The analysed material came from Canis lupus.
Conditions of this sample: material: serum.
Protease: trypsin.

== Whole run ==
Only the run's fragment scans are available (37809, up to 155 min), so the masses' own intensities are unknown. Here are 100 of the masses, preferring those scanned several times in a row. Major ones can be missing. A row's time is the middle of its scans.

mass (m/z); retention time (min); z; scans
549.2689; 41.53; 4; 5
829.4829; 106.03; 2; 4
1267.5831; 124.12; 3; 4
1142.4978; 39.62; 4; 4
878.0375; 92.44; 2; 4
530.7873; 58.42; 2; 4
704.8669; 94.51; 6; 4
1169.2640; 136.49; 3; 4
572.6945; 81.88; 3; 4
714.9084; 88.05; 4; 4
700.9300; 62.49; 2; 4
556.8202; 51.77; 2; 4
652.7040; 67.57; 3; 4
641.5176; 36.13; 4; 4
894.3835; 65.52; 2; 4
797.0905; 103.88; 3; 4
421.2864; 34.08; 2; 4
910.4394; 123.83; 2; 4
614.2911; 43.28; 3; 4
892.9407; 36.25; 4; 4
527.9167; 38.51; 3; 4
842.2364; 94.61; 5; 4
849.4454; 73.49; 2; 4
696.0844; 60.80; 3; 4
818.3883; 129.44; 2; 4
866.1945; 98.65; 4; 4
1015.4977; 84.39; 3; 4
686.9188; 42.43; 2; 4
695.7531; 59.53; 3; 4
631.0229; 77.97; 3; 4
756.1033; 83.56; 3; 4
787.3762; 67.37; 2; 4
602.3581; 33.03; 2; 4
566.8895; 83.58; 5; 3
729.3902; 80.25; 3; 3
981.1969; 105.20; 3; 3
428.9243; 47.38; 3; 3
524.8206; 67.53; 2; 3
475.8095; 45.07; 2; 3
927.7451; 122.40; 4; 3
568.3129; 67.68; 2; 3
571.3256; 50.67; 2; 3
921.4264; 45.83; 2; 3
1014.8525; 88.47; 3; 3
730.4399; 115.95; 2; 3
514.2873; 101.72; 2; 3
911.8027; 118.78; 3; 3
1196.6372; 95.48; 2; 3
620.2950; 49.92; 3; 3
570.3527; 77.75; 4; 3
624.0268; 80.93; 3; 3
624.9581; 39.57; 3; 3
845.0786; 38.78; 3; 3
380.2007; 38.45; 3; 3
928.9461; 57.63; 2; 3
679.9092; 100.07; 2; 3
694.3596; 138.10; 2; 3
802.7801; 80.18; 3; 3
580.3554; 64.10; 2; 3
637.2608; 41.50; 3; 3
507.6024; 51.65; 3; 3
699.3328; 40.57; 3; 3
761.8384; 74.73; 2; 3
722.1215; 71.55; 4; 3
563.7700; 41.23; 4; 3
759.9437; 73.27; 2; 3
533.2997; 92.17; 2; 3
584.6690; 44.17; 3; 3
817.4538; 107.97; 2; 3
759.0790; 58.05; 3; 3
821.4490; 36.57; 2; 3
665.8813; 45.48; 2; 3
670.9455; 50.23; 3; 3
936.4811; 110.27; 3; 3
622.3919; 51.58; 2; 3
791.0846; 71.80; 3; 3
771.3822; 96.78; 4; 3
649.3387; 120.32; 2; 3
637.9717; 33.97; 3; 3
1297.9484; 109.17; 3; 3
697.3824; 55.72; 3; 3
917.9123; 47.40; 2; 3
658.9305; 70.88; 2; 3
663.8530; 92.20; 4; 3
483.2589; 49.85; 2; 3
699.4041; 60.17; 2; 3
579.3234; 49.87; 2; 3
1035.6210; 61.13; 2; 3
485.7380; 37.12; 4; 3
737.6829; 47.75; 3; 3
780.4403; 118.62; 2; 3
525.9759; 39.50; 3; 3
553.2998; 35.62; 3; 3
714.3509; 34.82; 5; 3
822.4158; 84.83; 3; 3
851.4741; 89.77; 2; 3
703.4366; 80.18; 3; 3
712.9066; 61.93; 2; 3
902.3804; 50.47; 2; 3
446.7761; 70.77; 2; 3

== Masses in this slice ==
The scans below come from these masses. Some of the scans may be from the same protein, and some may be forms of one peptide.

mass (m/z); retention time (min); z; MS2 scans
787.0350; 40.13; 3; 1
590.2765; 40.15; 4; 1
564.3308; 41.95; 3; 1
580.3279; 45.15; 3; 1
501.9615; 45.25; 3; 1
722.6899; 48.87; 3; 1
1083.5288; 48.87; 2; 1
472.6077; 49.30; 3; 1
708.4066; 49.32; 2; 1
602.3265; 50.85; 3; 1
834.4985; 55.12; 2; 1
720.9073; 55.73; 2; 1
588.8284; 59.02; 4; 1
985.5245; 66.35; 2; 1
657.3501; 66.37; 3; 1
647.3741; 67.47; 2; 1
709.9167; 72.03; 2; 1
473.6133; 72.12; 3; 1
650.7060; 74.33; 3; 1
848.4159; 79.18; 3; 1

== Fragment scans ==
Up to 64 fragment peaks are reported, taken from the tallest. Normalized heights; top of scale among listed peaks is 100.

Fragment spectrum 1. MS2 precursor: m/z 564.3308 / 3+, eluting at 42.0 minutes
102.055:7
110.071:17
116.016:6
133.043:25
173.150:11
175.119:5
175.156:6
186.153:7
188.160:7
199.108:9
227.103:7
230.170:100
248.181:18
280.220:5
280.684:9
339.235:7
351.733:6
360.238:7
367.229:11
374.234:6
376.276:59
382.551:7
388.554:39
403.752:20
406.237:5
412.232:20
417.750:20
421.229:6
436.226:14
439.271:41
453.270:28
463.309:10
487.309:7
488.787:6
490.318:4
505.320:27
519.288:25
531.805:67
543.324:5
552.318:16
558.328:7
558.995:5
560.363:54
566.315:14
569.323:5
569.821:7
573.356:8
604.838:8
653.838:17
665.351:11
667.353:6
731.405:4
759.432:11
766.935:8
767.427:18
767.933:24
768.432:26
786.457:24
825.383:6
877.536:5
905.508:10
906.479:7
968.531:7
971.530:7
Interpretation: [+229.1629]-K[+229.1629]C[+57.0215]SAPEPSK[+229.1629], 99%
Labelled peaks:
E immonium 102.06
C(cam) immonium 133.04
tag ion 230.17
y3++ 280.68
b2++ 374.23
y1 376.28
b3++ 417.75
b4++ 453.27
y2 463.31
prec-H2O+++ 558.33
y3 560.36
b6++ 566.32
y5 786.46

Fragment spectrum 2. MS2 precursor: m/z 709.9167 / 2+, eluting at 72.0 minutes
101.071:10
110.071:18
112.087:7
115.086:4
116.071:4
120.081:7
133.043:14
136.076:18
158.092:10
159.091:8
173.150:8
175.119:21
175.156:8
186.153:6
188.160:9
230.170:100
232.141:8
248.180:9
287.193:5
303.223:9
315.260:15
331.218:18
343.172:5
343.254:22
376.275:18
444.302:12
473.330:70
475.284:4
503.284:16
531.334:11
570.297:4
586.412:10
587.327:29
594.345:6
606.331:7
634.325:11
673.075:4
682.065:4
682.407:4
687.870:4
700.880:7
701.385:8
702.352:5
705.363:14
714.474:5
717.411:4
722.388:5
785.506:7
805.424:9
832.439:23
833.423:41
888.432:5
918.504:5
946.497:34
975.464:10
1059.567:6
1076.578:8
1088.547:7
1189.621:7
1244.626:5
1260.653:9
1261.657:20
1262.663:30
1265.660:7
Interpretation: [+229.1629]-LC[+57.0215]MAQLPK[+229.1629], 99%
Labelled peaks:
Q immonium 101.07
C(cam) immonium 133.04
tag ion 230.17
a1 315.26
b1 343.25
y1 376.28
y2 473.33
a2 475.28
b2 503.28
y3 586.41
a3 606.33
b3 634.33
b4 705.36
y4 714.47
y5 785.51
a5 805.42
b5 833.42
a6 918.50
b6 946.50
y7 1076.58

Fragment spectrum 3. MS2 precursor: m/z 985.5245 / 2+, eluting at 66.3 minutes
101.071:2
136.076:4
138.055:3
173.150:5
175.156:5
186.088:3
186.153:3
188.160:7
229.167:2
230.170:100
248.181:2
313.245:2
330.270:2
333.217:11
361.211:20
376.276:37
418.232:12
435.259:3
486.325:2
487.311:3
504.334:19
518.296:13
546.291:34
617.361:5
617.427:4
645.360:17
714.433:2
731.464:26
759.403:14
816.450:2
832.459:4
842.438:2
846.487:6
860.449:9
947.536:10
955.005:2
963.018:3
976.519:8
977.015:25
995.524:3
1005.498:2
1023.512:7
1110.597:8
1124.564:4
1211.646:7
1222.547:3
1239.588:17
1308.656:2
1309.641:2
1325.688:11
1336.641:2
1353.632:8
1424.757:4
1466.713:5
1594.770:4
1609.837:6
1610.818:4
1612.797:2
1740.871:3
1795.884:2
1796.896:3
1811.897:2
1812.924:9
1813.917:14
Interpretation: [+229.1629]-MGQVNTYTDNLQK[+229.1629], 99%
Labelled peaks:
Q immonium 101.07
Y immonium 136.08
internal-GQ 186.09
tag ion 230.17
a1 333.22
b1 361.21
y1 376.28
b2 418.23
y2-H2O 486.33
y2-NH3 487.31
y2 504.33
a3 518.30
b3 546.29
a4 617.36
b4 645.36
y4-NH3 714.43
y4 731.46
b5 759.40
a6 832.46
b6-H2O 842.44
y5 846.49
b6 860.45
y6 947.54
prec-H2O++ 976.52
prec-NH3++ 977.02
a7 995.52
b7-H2O 1005.50
b7 1023.51
y7 1110.60
b8 1124.56
y8 1211.65
b9 1239.59
y9-NH3 1308.66
y9 1325.69
b10 1353.63
y10 1424.76
b11 1466.71
b12 1594.77
y12 1609.84

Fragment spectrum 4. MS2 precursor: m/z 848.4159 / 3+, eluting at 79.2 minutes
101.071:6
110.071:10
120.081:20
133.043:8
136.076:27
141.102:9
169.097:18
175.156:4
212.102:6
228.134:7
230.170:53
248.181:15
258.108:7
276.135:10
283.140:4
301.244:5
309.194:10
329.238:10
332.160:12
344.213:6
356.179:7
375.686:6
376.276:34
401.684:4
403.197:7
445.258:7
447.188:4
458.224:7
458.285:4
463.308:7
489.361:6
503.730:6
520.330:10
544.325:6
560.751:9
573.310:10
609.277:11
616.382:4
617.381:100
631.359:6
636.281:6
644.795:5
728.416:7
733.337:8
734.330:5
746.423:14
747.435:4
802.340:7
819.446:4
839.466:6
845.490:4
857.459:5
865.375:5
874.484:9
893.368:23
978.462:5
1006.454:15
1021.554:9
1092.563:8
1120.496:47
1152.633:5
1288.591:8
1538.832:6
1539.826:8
Interpretation: [+229.1629]-VEDC[+57.0215]C[+57.0215]LNPAYAFQEPGSK[+229.1629], 99%
Labelled peaks:
Q immonium 101.07
F immonium 120.08
C(cam) immonium 133.04
Y immonium 136.08
internal-PA-CO 141.10
internal-PA 169.10
internal-NP 212.10
internal-LN 228.13
tag ion 230.17
internal-QE 258.11
internal-FQ 276.14
internal-NPA 283.14
a1 301.24
y4++ 309.19
b1 329.24
internal-PAY 332.16
y1 376.28
internal-PAYA 403.20
b2 458.29
y2 463.31
y3 520.33
b3 573.31
y4 617.38
y5-H2O 728.42
b4 733.34
y5 746.42
y6-NH3 857.46
a5 865.38
y6 874.48
b5 893.37
a6 978.46
b6 1006.45
y7 1021.55
b7 1120.50
b9 1288.59

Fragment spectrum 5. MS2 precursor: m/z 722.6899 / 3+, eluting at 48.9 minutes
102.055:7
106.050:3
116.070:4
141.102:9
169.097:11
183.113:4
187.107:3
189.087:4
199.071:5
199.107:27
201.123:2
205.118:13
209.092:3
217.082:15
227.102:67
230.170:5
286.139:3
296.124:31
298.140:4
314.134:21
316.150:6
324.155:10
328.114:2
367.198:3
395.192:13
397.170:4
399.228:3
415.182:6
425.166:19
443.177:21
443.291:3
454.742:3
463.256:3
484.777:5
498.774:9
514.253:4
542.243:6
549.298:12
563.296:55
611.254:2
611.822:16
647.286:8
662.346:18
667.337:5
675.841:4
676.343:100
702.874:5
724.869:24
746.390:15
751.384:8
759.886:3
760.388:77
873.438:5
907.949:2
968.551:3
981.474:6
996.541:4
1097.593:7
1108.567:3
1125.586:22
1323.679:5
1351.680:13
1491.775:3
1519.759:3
Interpretation: [+229.1629]-GRPQEAGAEPEPAPESEVS, 99%
Labelled peaks:
E immonium 102.06
y1 106.05
internal-PA-CO 141.10
internal-PA 169.10
y2-H2O 187.11
internal-ES-CO 189.09
internal-ES-H2O 199.07
internal-EP-CO 199.11
y2 205.12
internal-EP-H2O 209.09
internal-ES 217.08
internal-EP 227.10
tag ion 230.17
internal-PES-H2O 296.12
internal-AEP 298.14
internal-PES 314.13
y3-H2O 316.15
internal-PEP 324.16
internal-PEPA 395.19
b5++ 399.23
internal-PESE 443.18
b2 443.29
b7-NH3++ 454.74
b7++ 463.26
b8++ 498.77
internal-PESEV 542.24
b9++ 563.30
b10++ 611.82
y6 647.29
b11-H2O++ 667.34
b11++ 676.34
b12++ 724.87
b13-H2O++ 751.38
b13++ 760.39
b15++ 873.44
b16-H2O++ 907.95
a8 968.55
b17++ 981.47
b8 996.54
a9 1097.59
b9-NH3 1108.57
b9 1125.59
a11 1323.68
b11 1351.68
a13 1491.78
b13 1519.76

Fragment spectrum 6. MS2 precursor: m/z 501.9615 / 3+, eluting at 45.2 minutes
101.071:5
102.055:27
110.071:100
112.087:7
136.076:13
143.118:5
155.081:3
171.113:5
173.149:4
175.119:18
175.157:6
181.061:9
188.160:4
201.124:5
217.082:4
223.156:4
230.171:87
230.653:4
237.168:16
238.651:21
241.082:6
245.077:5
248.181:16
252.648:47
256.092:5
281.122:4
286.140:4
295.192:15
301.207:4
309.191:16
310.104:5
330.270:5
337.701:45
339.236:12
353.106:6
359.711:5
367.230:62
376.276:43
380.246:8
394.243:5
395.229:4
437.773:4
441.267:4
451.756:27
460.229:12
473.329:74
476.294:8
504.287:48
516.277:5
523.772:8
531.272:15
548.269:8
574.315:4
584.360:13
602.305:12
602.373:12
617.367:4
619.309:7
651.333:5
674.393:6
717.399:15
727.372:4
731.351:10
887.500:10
Interpretation: [+229.1629]-HHLGLDEPK[+229.1629], 99%
Labelled peaks:
E immonium 102.06
H immonium 110.07
internal-LG-CO 143.12
internal-LG 171.11
internal-DE-CO 217.08
tag ion 230.17
y2++ 237.17
internal-DE 245.08
b2++ 252.65
internal-GLD 286.14
b3++ 309.19
b4++ 337.70
a1 339.24
b1 367.23
y1 376.28
b5++ 394.24
b6++ 451.76
y2 473.33
a2 476.29
b2 504.29
b7++ 516.28
y3-H2O 584.36
y3 602.37
b3 617.37
b4 674.39
y4 717.40
y6 887.50

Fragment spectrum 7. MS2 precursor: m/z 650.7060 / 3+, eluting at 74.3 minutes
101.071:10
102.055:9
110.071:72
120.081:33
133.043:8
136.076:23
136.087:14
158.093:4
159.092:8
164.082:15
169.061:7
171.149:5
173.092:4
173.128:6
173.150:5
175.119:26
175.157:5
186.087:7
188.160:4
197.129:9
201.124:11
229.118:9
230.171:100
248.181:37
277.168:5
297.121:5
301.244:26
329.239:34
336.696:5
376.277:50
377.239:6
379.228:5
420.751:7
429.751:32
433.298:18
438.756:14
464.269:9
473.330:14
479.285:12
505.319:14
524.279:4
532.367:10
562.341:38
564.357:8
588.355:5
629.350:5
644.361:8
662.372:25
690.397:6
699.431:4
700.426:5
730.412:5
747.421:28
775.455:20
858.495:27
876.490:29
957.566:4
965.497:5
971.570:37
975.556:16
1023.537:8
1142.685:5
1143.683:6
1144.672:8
Interpretation: [+229.1629]-FSPTITVVEGQGEK[+229.1629], 99%
Labelled peaks:
Q immonium 101.07
E immonium 102.06
F immonium 120.08
tag ion 230.17
y4-H2O++ 336.70
y1 376.28
b1 377.24
b2 464.27
y2 505.32
y3 562.34
b4-H2O 644.36
b4 662.37
y4 690.40
y5 747.42
b5 775.46
b6-H2O 858.50
b7-H2O 957.57
prec++ 975.56

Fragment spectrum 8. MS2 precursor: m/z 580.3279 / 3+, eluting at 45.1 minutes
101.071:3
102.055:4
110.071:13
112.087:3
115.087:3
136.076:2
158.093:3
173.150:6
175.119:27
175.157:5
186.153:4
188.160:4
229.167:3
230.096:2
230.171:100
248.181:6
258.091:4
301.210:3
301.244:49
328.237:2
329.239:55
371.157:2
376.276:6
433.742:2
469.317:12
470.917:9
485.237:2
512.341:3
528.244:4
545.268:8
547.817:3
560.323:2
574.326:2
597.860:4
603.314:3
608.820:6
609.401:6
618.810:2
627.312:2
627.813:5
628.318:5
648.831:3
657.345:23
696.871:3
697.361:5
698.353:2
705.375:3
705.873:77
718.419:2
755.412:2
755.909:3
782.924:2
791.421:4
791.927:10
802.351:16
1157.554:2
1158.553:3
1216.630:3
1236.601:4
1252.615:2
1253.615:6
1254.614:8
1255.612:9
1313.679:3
Interpretation: [+229.1629]-VPPGK[+229.1629]PC[+57.0215]PGSER, 99%
Labelled peaks:
E immonium 102.06
R-NH3 immonium 112.09
y1-NH3 158.09
y1 175.12
internal-PC[+57.0215]-CO 230.10
tag ion 230.17
internal-PC[+57.0215] 258.09
a1 301.24
b1 329.24
internal-PGSE 371.16
b5++ 469.32
y11+++ 470.92
internal-PGK[+229.1629] 512.34
y5-NH3 528.24
y5 545.27
prec-H2O+++ 574.33
b7++ 597.86
y9++ 608.82
y10-NH3++ 648.83
y10++ 657.35
y11-H2O++ 696.87
y11-NH3++ 697.36
y11++ 705.87
y7 802.35
y9 1216.63
y10 1313.68

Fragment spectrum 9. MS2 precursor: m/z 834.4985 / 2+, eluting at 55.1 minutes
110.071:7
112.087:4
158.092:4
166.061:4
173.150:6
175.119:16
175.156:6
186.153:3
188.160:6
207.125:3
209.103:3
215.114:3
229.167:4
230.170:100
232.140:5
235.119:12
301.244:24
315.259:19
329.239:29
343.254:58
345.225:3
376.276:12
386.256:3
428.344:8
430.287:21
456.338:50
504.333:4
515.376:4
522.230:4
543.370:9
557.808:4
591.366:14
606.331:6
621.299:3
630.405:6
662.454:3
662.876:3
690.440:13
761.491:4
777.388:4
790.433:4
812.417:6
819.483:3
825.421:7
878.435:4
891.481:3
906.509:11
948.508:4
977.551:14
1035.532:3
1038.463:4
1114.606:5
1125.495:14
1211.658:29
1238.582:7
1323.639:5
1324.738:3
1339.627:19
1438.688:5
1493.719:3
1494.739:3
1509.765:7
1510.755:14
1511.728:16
Interpretation: [+229.1629]-LLPHASEVSQK[+229.1629] with an M+1 precursor, 99%
Labelled peaks:
H immonium 110.07
tag ion 230.17
a1 315.26
b1 343.25
y1 376.28
a2 428.34
b2 456.34
y2 504.33
internal-PHASE 522.23
y8++ 557.81
y3 591.37
y9++ 606.33
internal-PHASEV 621.30
y10++ 662.88
b5 761.49
y5 819.48
y6 906.51
b7 977.55
y8 1114.61
y9 1211.66
y10 1324.74

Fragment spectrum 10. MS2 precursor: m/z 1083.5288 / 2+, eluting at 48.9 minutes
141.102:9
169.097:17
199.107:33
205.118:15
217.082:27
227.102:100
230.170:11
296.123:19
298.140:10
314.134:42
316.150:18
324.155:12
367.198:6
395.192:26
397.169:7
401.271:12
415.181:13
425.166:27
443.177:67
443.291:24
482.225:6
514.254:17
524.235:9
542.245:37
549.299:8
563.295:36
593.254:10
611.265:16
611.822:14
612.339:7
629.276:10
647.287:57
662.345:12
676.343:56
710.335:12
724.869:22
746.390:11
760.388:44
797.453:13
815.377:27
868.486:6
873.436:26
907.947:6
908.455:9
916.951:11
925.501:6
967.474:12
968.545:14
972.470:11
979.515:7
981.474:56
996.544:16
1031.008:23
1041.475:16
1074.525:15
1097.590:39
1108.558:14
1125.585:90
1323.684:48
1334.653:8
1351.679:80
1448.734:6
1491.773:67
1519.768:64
Same neutral mass as scan 5, in a different charge state and at about the same time. Recurring here: scan 5's b11++, b12++, b13, b13++, b15++, b17++, y2 and y6.
Interpretation: [+229.1629]-GRPQEAGAEPEPAPESEVS, 99%
Labelled peaks:
internal-PA-CO 141.10
internal-PA 169.10
internal-EP-CO 199.11
y2 205.12
internal-ES 217.08
internal-EP 227.10
tag ion 230.17
internal-PES-H2O 296.12
internal-AEP 298.14
internal-PES 314.13
y3-H2O 316.15
internal-PEP 324.16
internal-PEPA 395.19
internal-PESE 443.18
b2 443.29
internal-PAPES 482.23
internal-PESEV 542.25
b9++ 563.30
internal-PAPESE 611.27
b10++ 611.82
y6-H2O 629.28
y6 647.29
b11++ 676.34
b12++ 724.87
b13++ 760.39
b5 797.45
y8 815.38
b6 868.49
b15++ 873.44
b16-H2O++ 907.95
b16-H2O++ isotope 908.46
b16++ 916.95
b7 925.50
a8 968.55
b17-H2O++ 972.47
b8-NH3 979.52
b17++ 981.47
b8 996.54
b18++ 1031.01
y10 1041.48
prec-H2O++ 1074.53
a9 1097.59
b9-NH3 1108.56
b9 1125.59
a11 1323.68
b11-NH3 1334.65
b11 1351.68
b12 1448.73
a13 1491.77
b13 1519.77

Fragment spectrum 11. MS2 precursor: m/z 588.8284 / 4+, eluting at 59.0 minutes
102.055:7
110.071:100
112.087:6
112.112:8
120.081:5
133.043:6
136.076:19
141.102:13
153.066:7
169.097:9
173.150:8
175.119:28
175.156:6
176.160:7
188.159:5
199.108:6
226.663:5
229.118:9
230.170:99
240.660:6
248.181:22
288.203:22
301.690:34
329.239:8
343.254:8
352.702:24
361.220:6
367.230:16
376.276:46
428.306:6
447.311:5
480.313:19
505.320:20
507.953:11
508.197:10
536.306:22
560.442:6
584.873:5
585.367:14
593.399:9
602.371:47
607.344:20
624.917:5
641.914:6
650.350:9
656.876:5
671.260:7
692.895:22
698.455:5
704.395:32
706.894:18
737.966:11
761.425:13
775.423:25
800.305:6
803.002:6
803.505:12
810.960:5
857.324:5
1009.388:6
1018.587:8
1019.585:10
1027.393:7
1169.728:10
Interpretation: [+229.1629]-VVVEETRPC[+57.0215]LHVPAC[+57.0215]K[+229.1629], 99%
Labelled peaks:
E immonium 102.06
H immonium 110.07
R-NH3 immonium 112.09
C(cam) immonium 133.04
tag ion 230.17
b1 329.24
y4++ 352.70
y1 376.28
b2 428.31
y2 536.31
y3 607.34
b9++ 650.35
y4 704.40
b10++ 706.89
b11++ 775.42

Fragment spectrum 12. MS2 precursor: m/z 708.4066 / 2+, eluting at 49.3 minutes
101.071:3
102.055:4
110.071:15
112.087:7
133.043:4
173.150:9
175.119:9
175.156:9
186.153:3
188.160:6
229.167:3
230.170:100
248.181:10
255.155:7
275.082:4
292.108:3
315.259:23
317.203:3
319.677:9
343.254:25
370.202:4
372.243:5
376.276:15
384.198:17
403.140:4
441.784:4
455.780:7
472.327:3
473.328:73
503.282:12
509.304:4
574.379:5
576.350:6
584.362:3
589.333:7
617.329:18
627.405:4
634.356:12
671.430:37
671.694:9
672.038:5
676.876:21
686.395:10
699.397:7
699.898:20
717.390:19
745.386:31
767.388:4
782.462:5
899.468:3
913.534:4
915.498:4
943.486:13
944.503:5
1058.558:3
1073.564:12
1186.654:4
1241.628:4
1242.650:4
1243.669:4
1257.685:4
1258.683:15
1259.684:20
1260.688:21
Interpretation: [+229.1629]-IC[+57.0215]NQPTPK[+229.1629], 99%
Labelled peaks:
Q immonium 101.07
C(cam) immonium 133.04
tag ion 230.17
internal-C[+57.0215]N 275.08
a1 315.26
b1 343.25
y1 376.28
internal-C[+57.0215]NQ 403.14
y2 473.33
b2 503.28
y3 574.38
a3 589.33
b3 617.33
y4 671.43
prec-H2O++ 699.40
prec-NH3++ 699.90
a4 717.39
b4 745.39
y5-NH3 782.46
y6 913.53
a6 915.50
b6 943.49
y7 1073.56

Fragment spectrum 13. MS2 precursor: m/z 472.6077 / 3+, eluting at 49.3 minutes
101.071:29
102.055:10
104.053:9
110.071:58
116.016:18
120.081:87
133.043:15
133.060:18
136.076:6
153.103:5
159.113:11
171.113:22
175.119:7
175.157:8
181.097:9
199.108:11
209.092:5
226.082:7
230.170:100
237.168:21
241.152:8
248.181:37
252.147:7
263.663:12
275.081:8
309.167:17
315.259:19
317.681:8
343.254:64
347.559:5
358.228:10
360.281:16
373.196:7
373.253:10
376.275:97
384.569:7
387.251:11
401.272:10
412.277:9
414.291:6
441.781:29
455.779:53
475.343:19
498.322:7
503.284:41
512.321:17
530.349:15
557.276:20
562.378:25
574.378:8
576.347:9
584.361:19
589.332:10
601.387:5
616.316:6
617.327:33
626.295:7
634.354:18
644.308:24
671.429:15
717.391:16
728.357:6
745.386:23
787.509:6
Same neutral mass as scan 12, in a different charge state and at about the same time. The peaks in common include that scan's b1, b2, b3, b4, y1, y3 and y4.
Interpretation: [+229.1629]-IC[+57.0215]NQPTPK[+229.1629], 99%
Labelled peaks:
Q immonium 101.07
C(cam) immonium 133.04
tag ion 230.17
y2++ 237.17
a1 315.26
b1 343.25
y1 376.28
b2 503.28
y3 574.38
a3 589.33
b3 617.33
y4 671.43
a4 717.39
b4-NH3 728.36
b4 745.39

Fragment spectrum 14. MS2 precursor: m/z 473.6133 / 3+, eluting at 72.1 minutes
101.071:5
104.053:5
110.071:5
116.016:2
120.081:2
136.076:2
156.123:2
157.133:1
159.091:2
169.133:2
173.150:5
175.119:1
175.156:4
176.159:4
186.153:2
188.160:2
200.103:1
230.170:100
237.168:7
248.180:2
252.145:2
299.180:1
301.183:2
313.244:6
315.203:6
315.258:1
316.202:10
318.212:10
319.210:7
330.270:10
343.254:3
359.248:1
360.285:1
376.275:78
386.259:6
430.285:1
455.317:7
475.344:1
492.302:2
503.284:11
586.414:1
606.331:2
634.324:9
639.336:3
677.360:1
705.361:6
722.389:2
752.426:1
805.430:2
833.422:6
The same neutral mass as scan 2, in a different charge state and at about the same time. Shared peaks include scan 2's b1, b2, b3, b4, b5, y1 and y3.
Interpretation: [+229.1629]-LC[+57.0215]MAQLPK[+229.1629], 99%
Labelled peaks:
Q immonium 101.07
M immonium 104.05
tag ion 230.17
y2++ 237.17
a1 315.26
b1 343.25
y1-NH3 359.25
y1 376.28
y2-H2O 455.32
b2 503.28
y3 586.41
a3 606.33
b3 634.32
b4 705.36
a5 805.43
b5 833.42

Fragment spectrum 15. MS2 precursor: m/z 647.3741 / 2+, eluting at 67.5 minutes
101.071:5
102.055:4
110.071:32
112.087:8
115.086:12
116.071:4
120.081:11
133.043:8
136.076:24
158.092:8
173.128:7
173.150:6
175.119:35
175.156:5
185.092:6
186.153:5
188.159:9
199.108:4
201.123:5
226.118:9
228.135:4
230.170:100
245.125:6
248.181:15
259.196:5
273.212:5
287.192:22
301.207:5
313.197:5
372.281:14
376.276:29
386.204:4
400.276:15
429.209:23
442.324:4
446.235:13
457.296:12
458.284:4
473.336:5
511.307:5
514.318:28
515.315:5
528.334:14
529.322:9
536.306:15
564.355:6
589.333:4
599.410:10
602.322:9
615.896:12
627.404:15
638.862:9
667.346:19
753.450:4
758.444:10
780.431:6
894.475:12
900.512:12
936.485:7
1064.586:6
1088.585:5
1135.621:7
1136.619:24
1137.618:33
Interpretation: [+229.1629]-GINIMC[+57.0215]K[+229.1629], 99%
Labelled peaks:
C(cam) immonium 133.04
tag ion 230.17
a1 259.20
b1 287.19
a2 372.28
y1 376.28
b2 400.28
b3 514.32
y2 536.31
a4 599.41
b4 627.40
prec-NH3++ 638.86
y3 667.35
b5 758.44
y4 780.43
y5 894.48

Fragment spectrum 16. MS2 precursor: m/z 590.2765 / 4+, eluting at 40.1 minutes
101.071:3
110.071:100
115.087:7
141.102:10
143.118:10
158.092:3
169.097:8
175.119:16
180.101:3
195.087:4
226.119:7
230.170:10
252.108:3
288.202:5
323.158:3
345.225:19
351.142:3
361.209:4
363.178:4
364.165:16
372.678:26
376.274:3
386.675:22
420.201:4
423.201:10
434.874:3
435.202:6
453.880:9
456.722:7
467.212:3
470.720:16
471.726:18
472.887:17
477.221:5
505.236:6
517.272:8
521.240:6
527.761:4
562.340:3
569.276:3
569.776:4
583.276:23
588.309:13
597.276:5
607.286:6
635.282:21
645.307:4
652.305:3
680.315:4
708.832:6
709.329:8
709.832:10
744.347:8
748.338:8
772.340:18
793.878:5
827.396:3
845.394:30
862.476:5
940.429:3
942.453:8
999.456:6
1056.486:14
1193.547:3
Interpretation: [+229.1629]-MC[+57.0215]NHPAPQHGGPPC[+57.0215]AGDAVR, 99%
Labelled peaks:
Q immonium 101.07
H immonium 110.07
internal-PA-CO 141.10
y1-NH3 158.09
internal-PA 169.10
y1 175.12
internal-HG 195.09
internal-PQ 226.12
tag ion 230.17
internal-NH 252.11
y3 345.23
b1 361.21
internal-PQH 363.18
b4++ 386.68
internal-NHPA 420.20
y8++ 423.20
b9+++ 434.87
b5++ 435.20
b10+++ 453.88
b6++ 470.72
y9++ 471.73
b11+++ 472.89
internal-PQHGG 477.22
b12+++ 505.24
y5 517.27
b2 521.24
b8++ 583.28
y6 588.31
y12++ 597.28
a3 607.29
b3 635.28
y13-H2O++ 652.31
b10++ 680.32
b11++ 708.83
b11++ isotope 709.33
y14++ 709.83
a4 744.35
y7 748.34
b4 772.34
y16++ 793.88
y8 845.39
b6 940.43
y9 942.45
y10 999.46
y11 1056.49
y12 1193.55

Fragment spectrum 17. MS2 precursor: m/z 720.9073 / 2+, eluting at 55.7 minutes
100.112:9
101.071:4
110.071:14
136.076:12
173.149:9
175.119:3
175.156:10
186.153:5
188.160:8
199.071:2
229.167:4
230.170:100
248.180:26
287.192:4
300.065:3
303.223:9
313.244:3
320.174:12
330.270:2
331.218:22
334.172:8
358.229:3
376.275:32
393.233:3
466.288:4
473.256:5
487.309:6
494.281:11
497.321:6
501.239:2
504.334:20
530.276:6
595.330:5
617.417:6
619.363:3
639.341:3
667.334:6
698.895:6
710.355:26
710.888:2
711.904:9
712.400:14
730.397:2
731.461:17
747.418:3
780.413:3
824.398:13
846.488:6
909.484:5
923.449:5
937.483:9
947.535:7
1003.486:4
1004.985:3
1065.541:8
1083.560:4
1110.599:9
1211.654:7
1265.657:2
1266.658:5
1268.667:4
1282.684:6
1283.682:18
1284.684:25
Against scan 3, this peptide measures about 529.23 Da lighter. The peaks in common include that scan's y1, y2, y4, y5, y6 and y7. Shifted by that mass: that scan's b6 to 331.22 (b1 here), b7 to 494.28 (b2 here), b8 to 595.33 (b3 here), b9 to 710.36 (b4 here), b10 to 824.40 (b5 here).
Interpretation: [+229.1629]-TYTDNLQK[+229.1629], 99%
Labelled peaks:
Q immonium 101.07
Y immonium 136.08
tag ion 230.17
a1 303.22
b1 331.22
y1 376.28
a2 466.29
y2-NH3 487.31
b2 494.28
y2 504.33
b3 595.33
y3 617.42
b4 710.36
prec-H2O++ 711.90
prec-NH3++ 712.40
y4 731.46
b5 824.40
y5 846.49
a6 909.48
b6 937.48
y6 947.54
b7 1065.54
y7 1110.60

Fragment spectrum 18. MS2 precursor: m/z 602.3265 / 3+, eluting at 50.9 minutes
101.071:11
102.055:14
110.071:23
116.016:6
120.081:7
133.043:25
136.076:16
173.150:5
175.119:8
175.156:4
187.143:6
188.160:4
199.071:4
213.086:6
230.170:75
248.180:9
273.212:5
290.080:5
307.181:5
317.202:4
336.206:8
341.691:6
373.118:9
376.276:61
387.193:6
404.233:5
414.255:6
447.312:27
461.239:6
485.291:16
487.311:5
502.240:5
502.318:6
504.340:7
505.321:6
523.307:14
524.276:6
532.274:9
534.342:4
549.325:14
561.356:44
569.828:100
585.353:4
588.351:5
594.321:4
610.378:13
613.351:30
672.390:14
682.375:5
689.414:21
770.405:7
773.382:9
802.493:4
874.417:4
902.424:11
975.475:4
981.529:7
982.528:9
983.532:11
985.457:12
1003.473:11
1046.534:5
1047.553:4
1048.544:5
Interpretation: [+229.1629]-PSAQC[+57.0215]ETLQGQK[+229.1629], 99%
Labelled peaks:
Q immonium 101.07
E immonium 102.06
C(cam) immonium 133.04
tag ion 230.17
y1 376.28
b2 414.26
b3 485.29
y2-NH3 487.31
y3 561.36
a4 585.35
b4 613.35
y4-NH3 672.39
y4 689.41
b5 773.38
y5 802.49
b6 902.42
a7 975.48
b7-H2O 985.46
b7 1003.47

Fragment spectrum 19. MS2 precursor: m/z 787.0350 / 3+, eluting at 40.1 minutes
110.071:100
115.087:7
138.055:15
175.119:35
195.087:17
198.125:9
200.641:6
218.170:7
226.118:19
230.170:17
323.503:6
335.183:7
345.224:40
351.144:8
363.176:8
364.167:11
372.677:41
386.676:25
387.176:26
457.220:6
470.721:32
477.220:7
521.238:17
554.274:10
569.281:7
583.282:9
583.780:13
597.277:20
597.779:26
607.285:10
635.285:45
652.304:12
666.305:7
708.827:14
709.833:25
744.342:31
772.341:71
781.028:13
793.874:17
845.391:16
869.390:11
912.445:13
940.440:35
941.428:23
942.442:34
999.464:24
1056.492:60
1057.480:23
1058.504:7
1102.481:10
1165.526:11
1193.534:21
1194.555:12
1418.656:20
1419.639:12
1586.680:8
Interpretation: [+229.1629]-MC[+57.0215]NHPAPQHGGPPC[+57.0215]AGDAVR with an M+1 precursor, 99%
Labelled peaks:
H immonium 110.07
y1 175.12
internal-HG 195.09
internal-PQ-CO 198.13
internal-PQ 226.12
tag ion 230.17
y3 345.22
internal-PQH 363.18
b4++ 386.68
b4++ isotope 387.18
b6++ 470.72
internal-PQHGG 477.22
b2 521.24
b8++ 583.28
b8++ isotope 583.78
y12++ 597.28
y12++ isotope 597.78
a3 607.29
b3 635.29
y13-H2O++ 652.30
b11++ 708.83
y14++ 709.83
a4 744.34
b4 772.34
prec-NH3+++ 781.03
y16++ 793.87
y8 845.39
b5 869.39
b6 940.44
y9 942.44
y10 999.46
y11 1056.49
b8 1165.53
y12 1193.53
y14 1418.66

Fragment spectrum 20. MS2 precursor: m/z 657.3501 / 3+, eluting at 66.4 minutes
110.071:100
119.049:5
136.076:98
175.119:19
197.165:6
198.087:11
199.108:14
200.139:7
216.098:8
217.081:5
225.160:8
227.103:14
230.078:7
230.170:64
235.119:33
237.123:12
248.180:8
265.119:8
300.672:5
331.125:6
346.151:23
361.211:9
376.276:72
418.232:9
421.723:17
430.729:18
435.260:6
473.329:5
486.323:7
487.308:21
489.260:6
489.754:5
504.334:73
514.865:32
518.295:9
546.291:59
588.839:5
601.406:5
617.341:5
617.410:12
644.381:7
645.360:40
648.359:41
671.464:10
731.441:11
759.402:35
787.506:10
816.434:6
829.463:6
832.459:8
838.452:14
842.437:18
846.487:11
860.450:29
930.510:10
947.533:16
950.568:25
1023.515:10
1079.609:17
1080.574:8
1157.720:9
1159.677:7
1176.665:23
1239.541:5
Same neutral mass as scan 3, at another charge and at about the same time. Recurring here: that scan's b4, b5, b6, b7, y1, y2, y5 and y6.
Interpretation: [+229.1629]-MGQVNTYTDNLQK[+229.1629], 99%
Labelled peaks:
Y immonium 136.08
internal-NT-H2O 198.09
internal-NT 216.10
internal-TD 217.08
internal-DN 230.08
tag ion 230.17
internal-TY-CO 237.12
internal-TY 265.12
internal-TDN 331.13
b1 361.21
y1 376.28
b2 418.23
y2-H2O 486.32
y2-NH3 487.31
y2 504.33
a3 518.30
b3 546.29
b4 645.36
b5 759.40
y5-NH3 829.46
a6 832.46
b6-H2O 842.44
y5 846.49
b6 860.45
y6-NH3 930.51
y6 947.53
b7 1023.52

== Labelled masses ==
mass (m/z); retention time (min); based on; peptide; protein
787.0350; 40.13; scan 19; [+229.1629]-MC[+57.0215]NHPAPQHGGPPC[+57.0215]AGDAVR with an M+1 precursor; Complement factor properdin (A0A8C0T237)
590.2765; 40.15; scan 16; [+229.1629]-MC[+57.0215]NHPAPQHGGPPC[+57.0215]AGDAVR; Complement factor properdin (A0A8C0T237)
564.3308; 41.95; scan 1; [+229.1629]-K[+229.1629]C[+57.0215]SAPEPSK[+229.1629]; Complement factor properdin (A0A8C0T237)
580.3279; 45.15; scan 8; [+229.1629]-VPPGK[+229.1629]PC[+57.0215]PGSER; Complement factor properdin (A0A8C0T237)
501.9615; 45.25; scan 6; [+229.1629]-HHLGLDEPK[+229.1629]; Insulin-like growth factor-binding protein 2 (A0A8C0P3Z4)
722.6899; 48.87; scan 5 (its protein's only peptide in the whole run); [+229.1629]-GRPQEAGAEPEPAPESEVS; Thiol proteinase inhibitor (A0A8C0Z0E7) (rests on one peptide)
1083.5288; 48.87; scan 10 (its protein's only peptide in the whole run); [+229.1629]-GRPQEAGAEPEPAPESEVS; Thiol proteinase inhibitor (A0A8C0Z0E7) (rests on one peptide)
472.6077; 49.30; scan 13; [+229.1629]-IC[+57.0215]NQPTPK[+229.1629]; Complement factor properdin (A0A8C0T237)
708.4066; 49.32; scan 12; [+229.1629]-IC[+57.0215]NQPTPK[+229.1629]; Complement factor properdin (A0A8C0T237)
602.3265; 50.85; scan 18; [+229.1629]-PSAQC[+57.0215]ETLQGQK[+229.1629]; Complement factor properdin (A0A8C0T237)
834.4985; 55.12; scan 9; [+229.1629]-LLPHASEVSQK[+229.1629] with an M+1 precursor; APOA4
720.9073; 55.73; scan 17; [+229.1629]-TYTDNLQK[+229.1629]; APOA4
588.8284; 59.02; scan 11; [+229.1629]-VVVEETRPC[+57.0215]LHVPAC[+57.0215]K[+229.1629]; Complement factor properdin (A0A8C0T237)
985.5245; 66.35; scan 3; [+229.1629]-MGQVNTYTDNLQK[+229.1629]; APOA4
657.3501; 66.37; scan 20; [+229.1629]-MGQVNTYTDNLQK[+229.1629]; APOA4
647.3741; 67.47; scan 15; [+229.1629]-GINIMC[+57.0215]K[+229.1629]; Complement factor properdin (A0A8C0T237)
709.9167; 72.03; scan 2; [+229.1629]-LC[+57.0215]MAQLPK[+229.1629]; Complement factor properdin (A0A8C0T237)
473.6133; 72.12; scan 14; [+229.1629]-LC[+57.0215]MAQLPK[+229.1629]; Complement factor properdin (A0A8C0T237)
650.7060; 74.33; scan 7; [+229.1629]-FSPTITVVEGQGEK[+229.1629]; Complement factor properdin (A0A8C0T237)
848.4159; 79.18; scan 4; [+229.1629]-VEDC[+57.0215]C[+57.0215]LNPAYAFQEPGSK[+229.1629]; Complement factor properdin (A0A8C0T237)

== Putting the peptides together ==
- Scans 1, 2, 4, 7, 8, 11, 12, 13, 14, 15, 16, 18 and 19: 10 peptides of Complement factor properdin (A0A8C0T237). These scans cover residues 78-95, 187-194, 248-268, 308-327, 356-362, 430-451 and 459-486 of its 493 residues.
- Scans 3, 9, 17 and 20: 3 peptides of Apolipoprotein A-IV (APOA4, A0A8P0SHW2). These scans cover residues 66-78 and 113-123 of its 402 residues.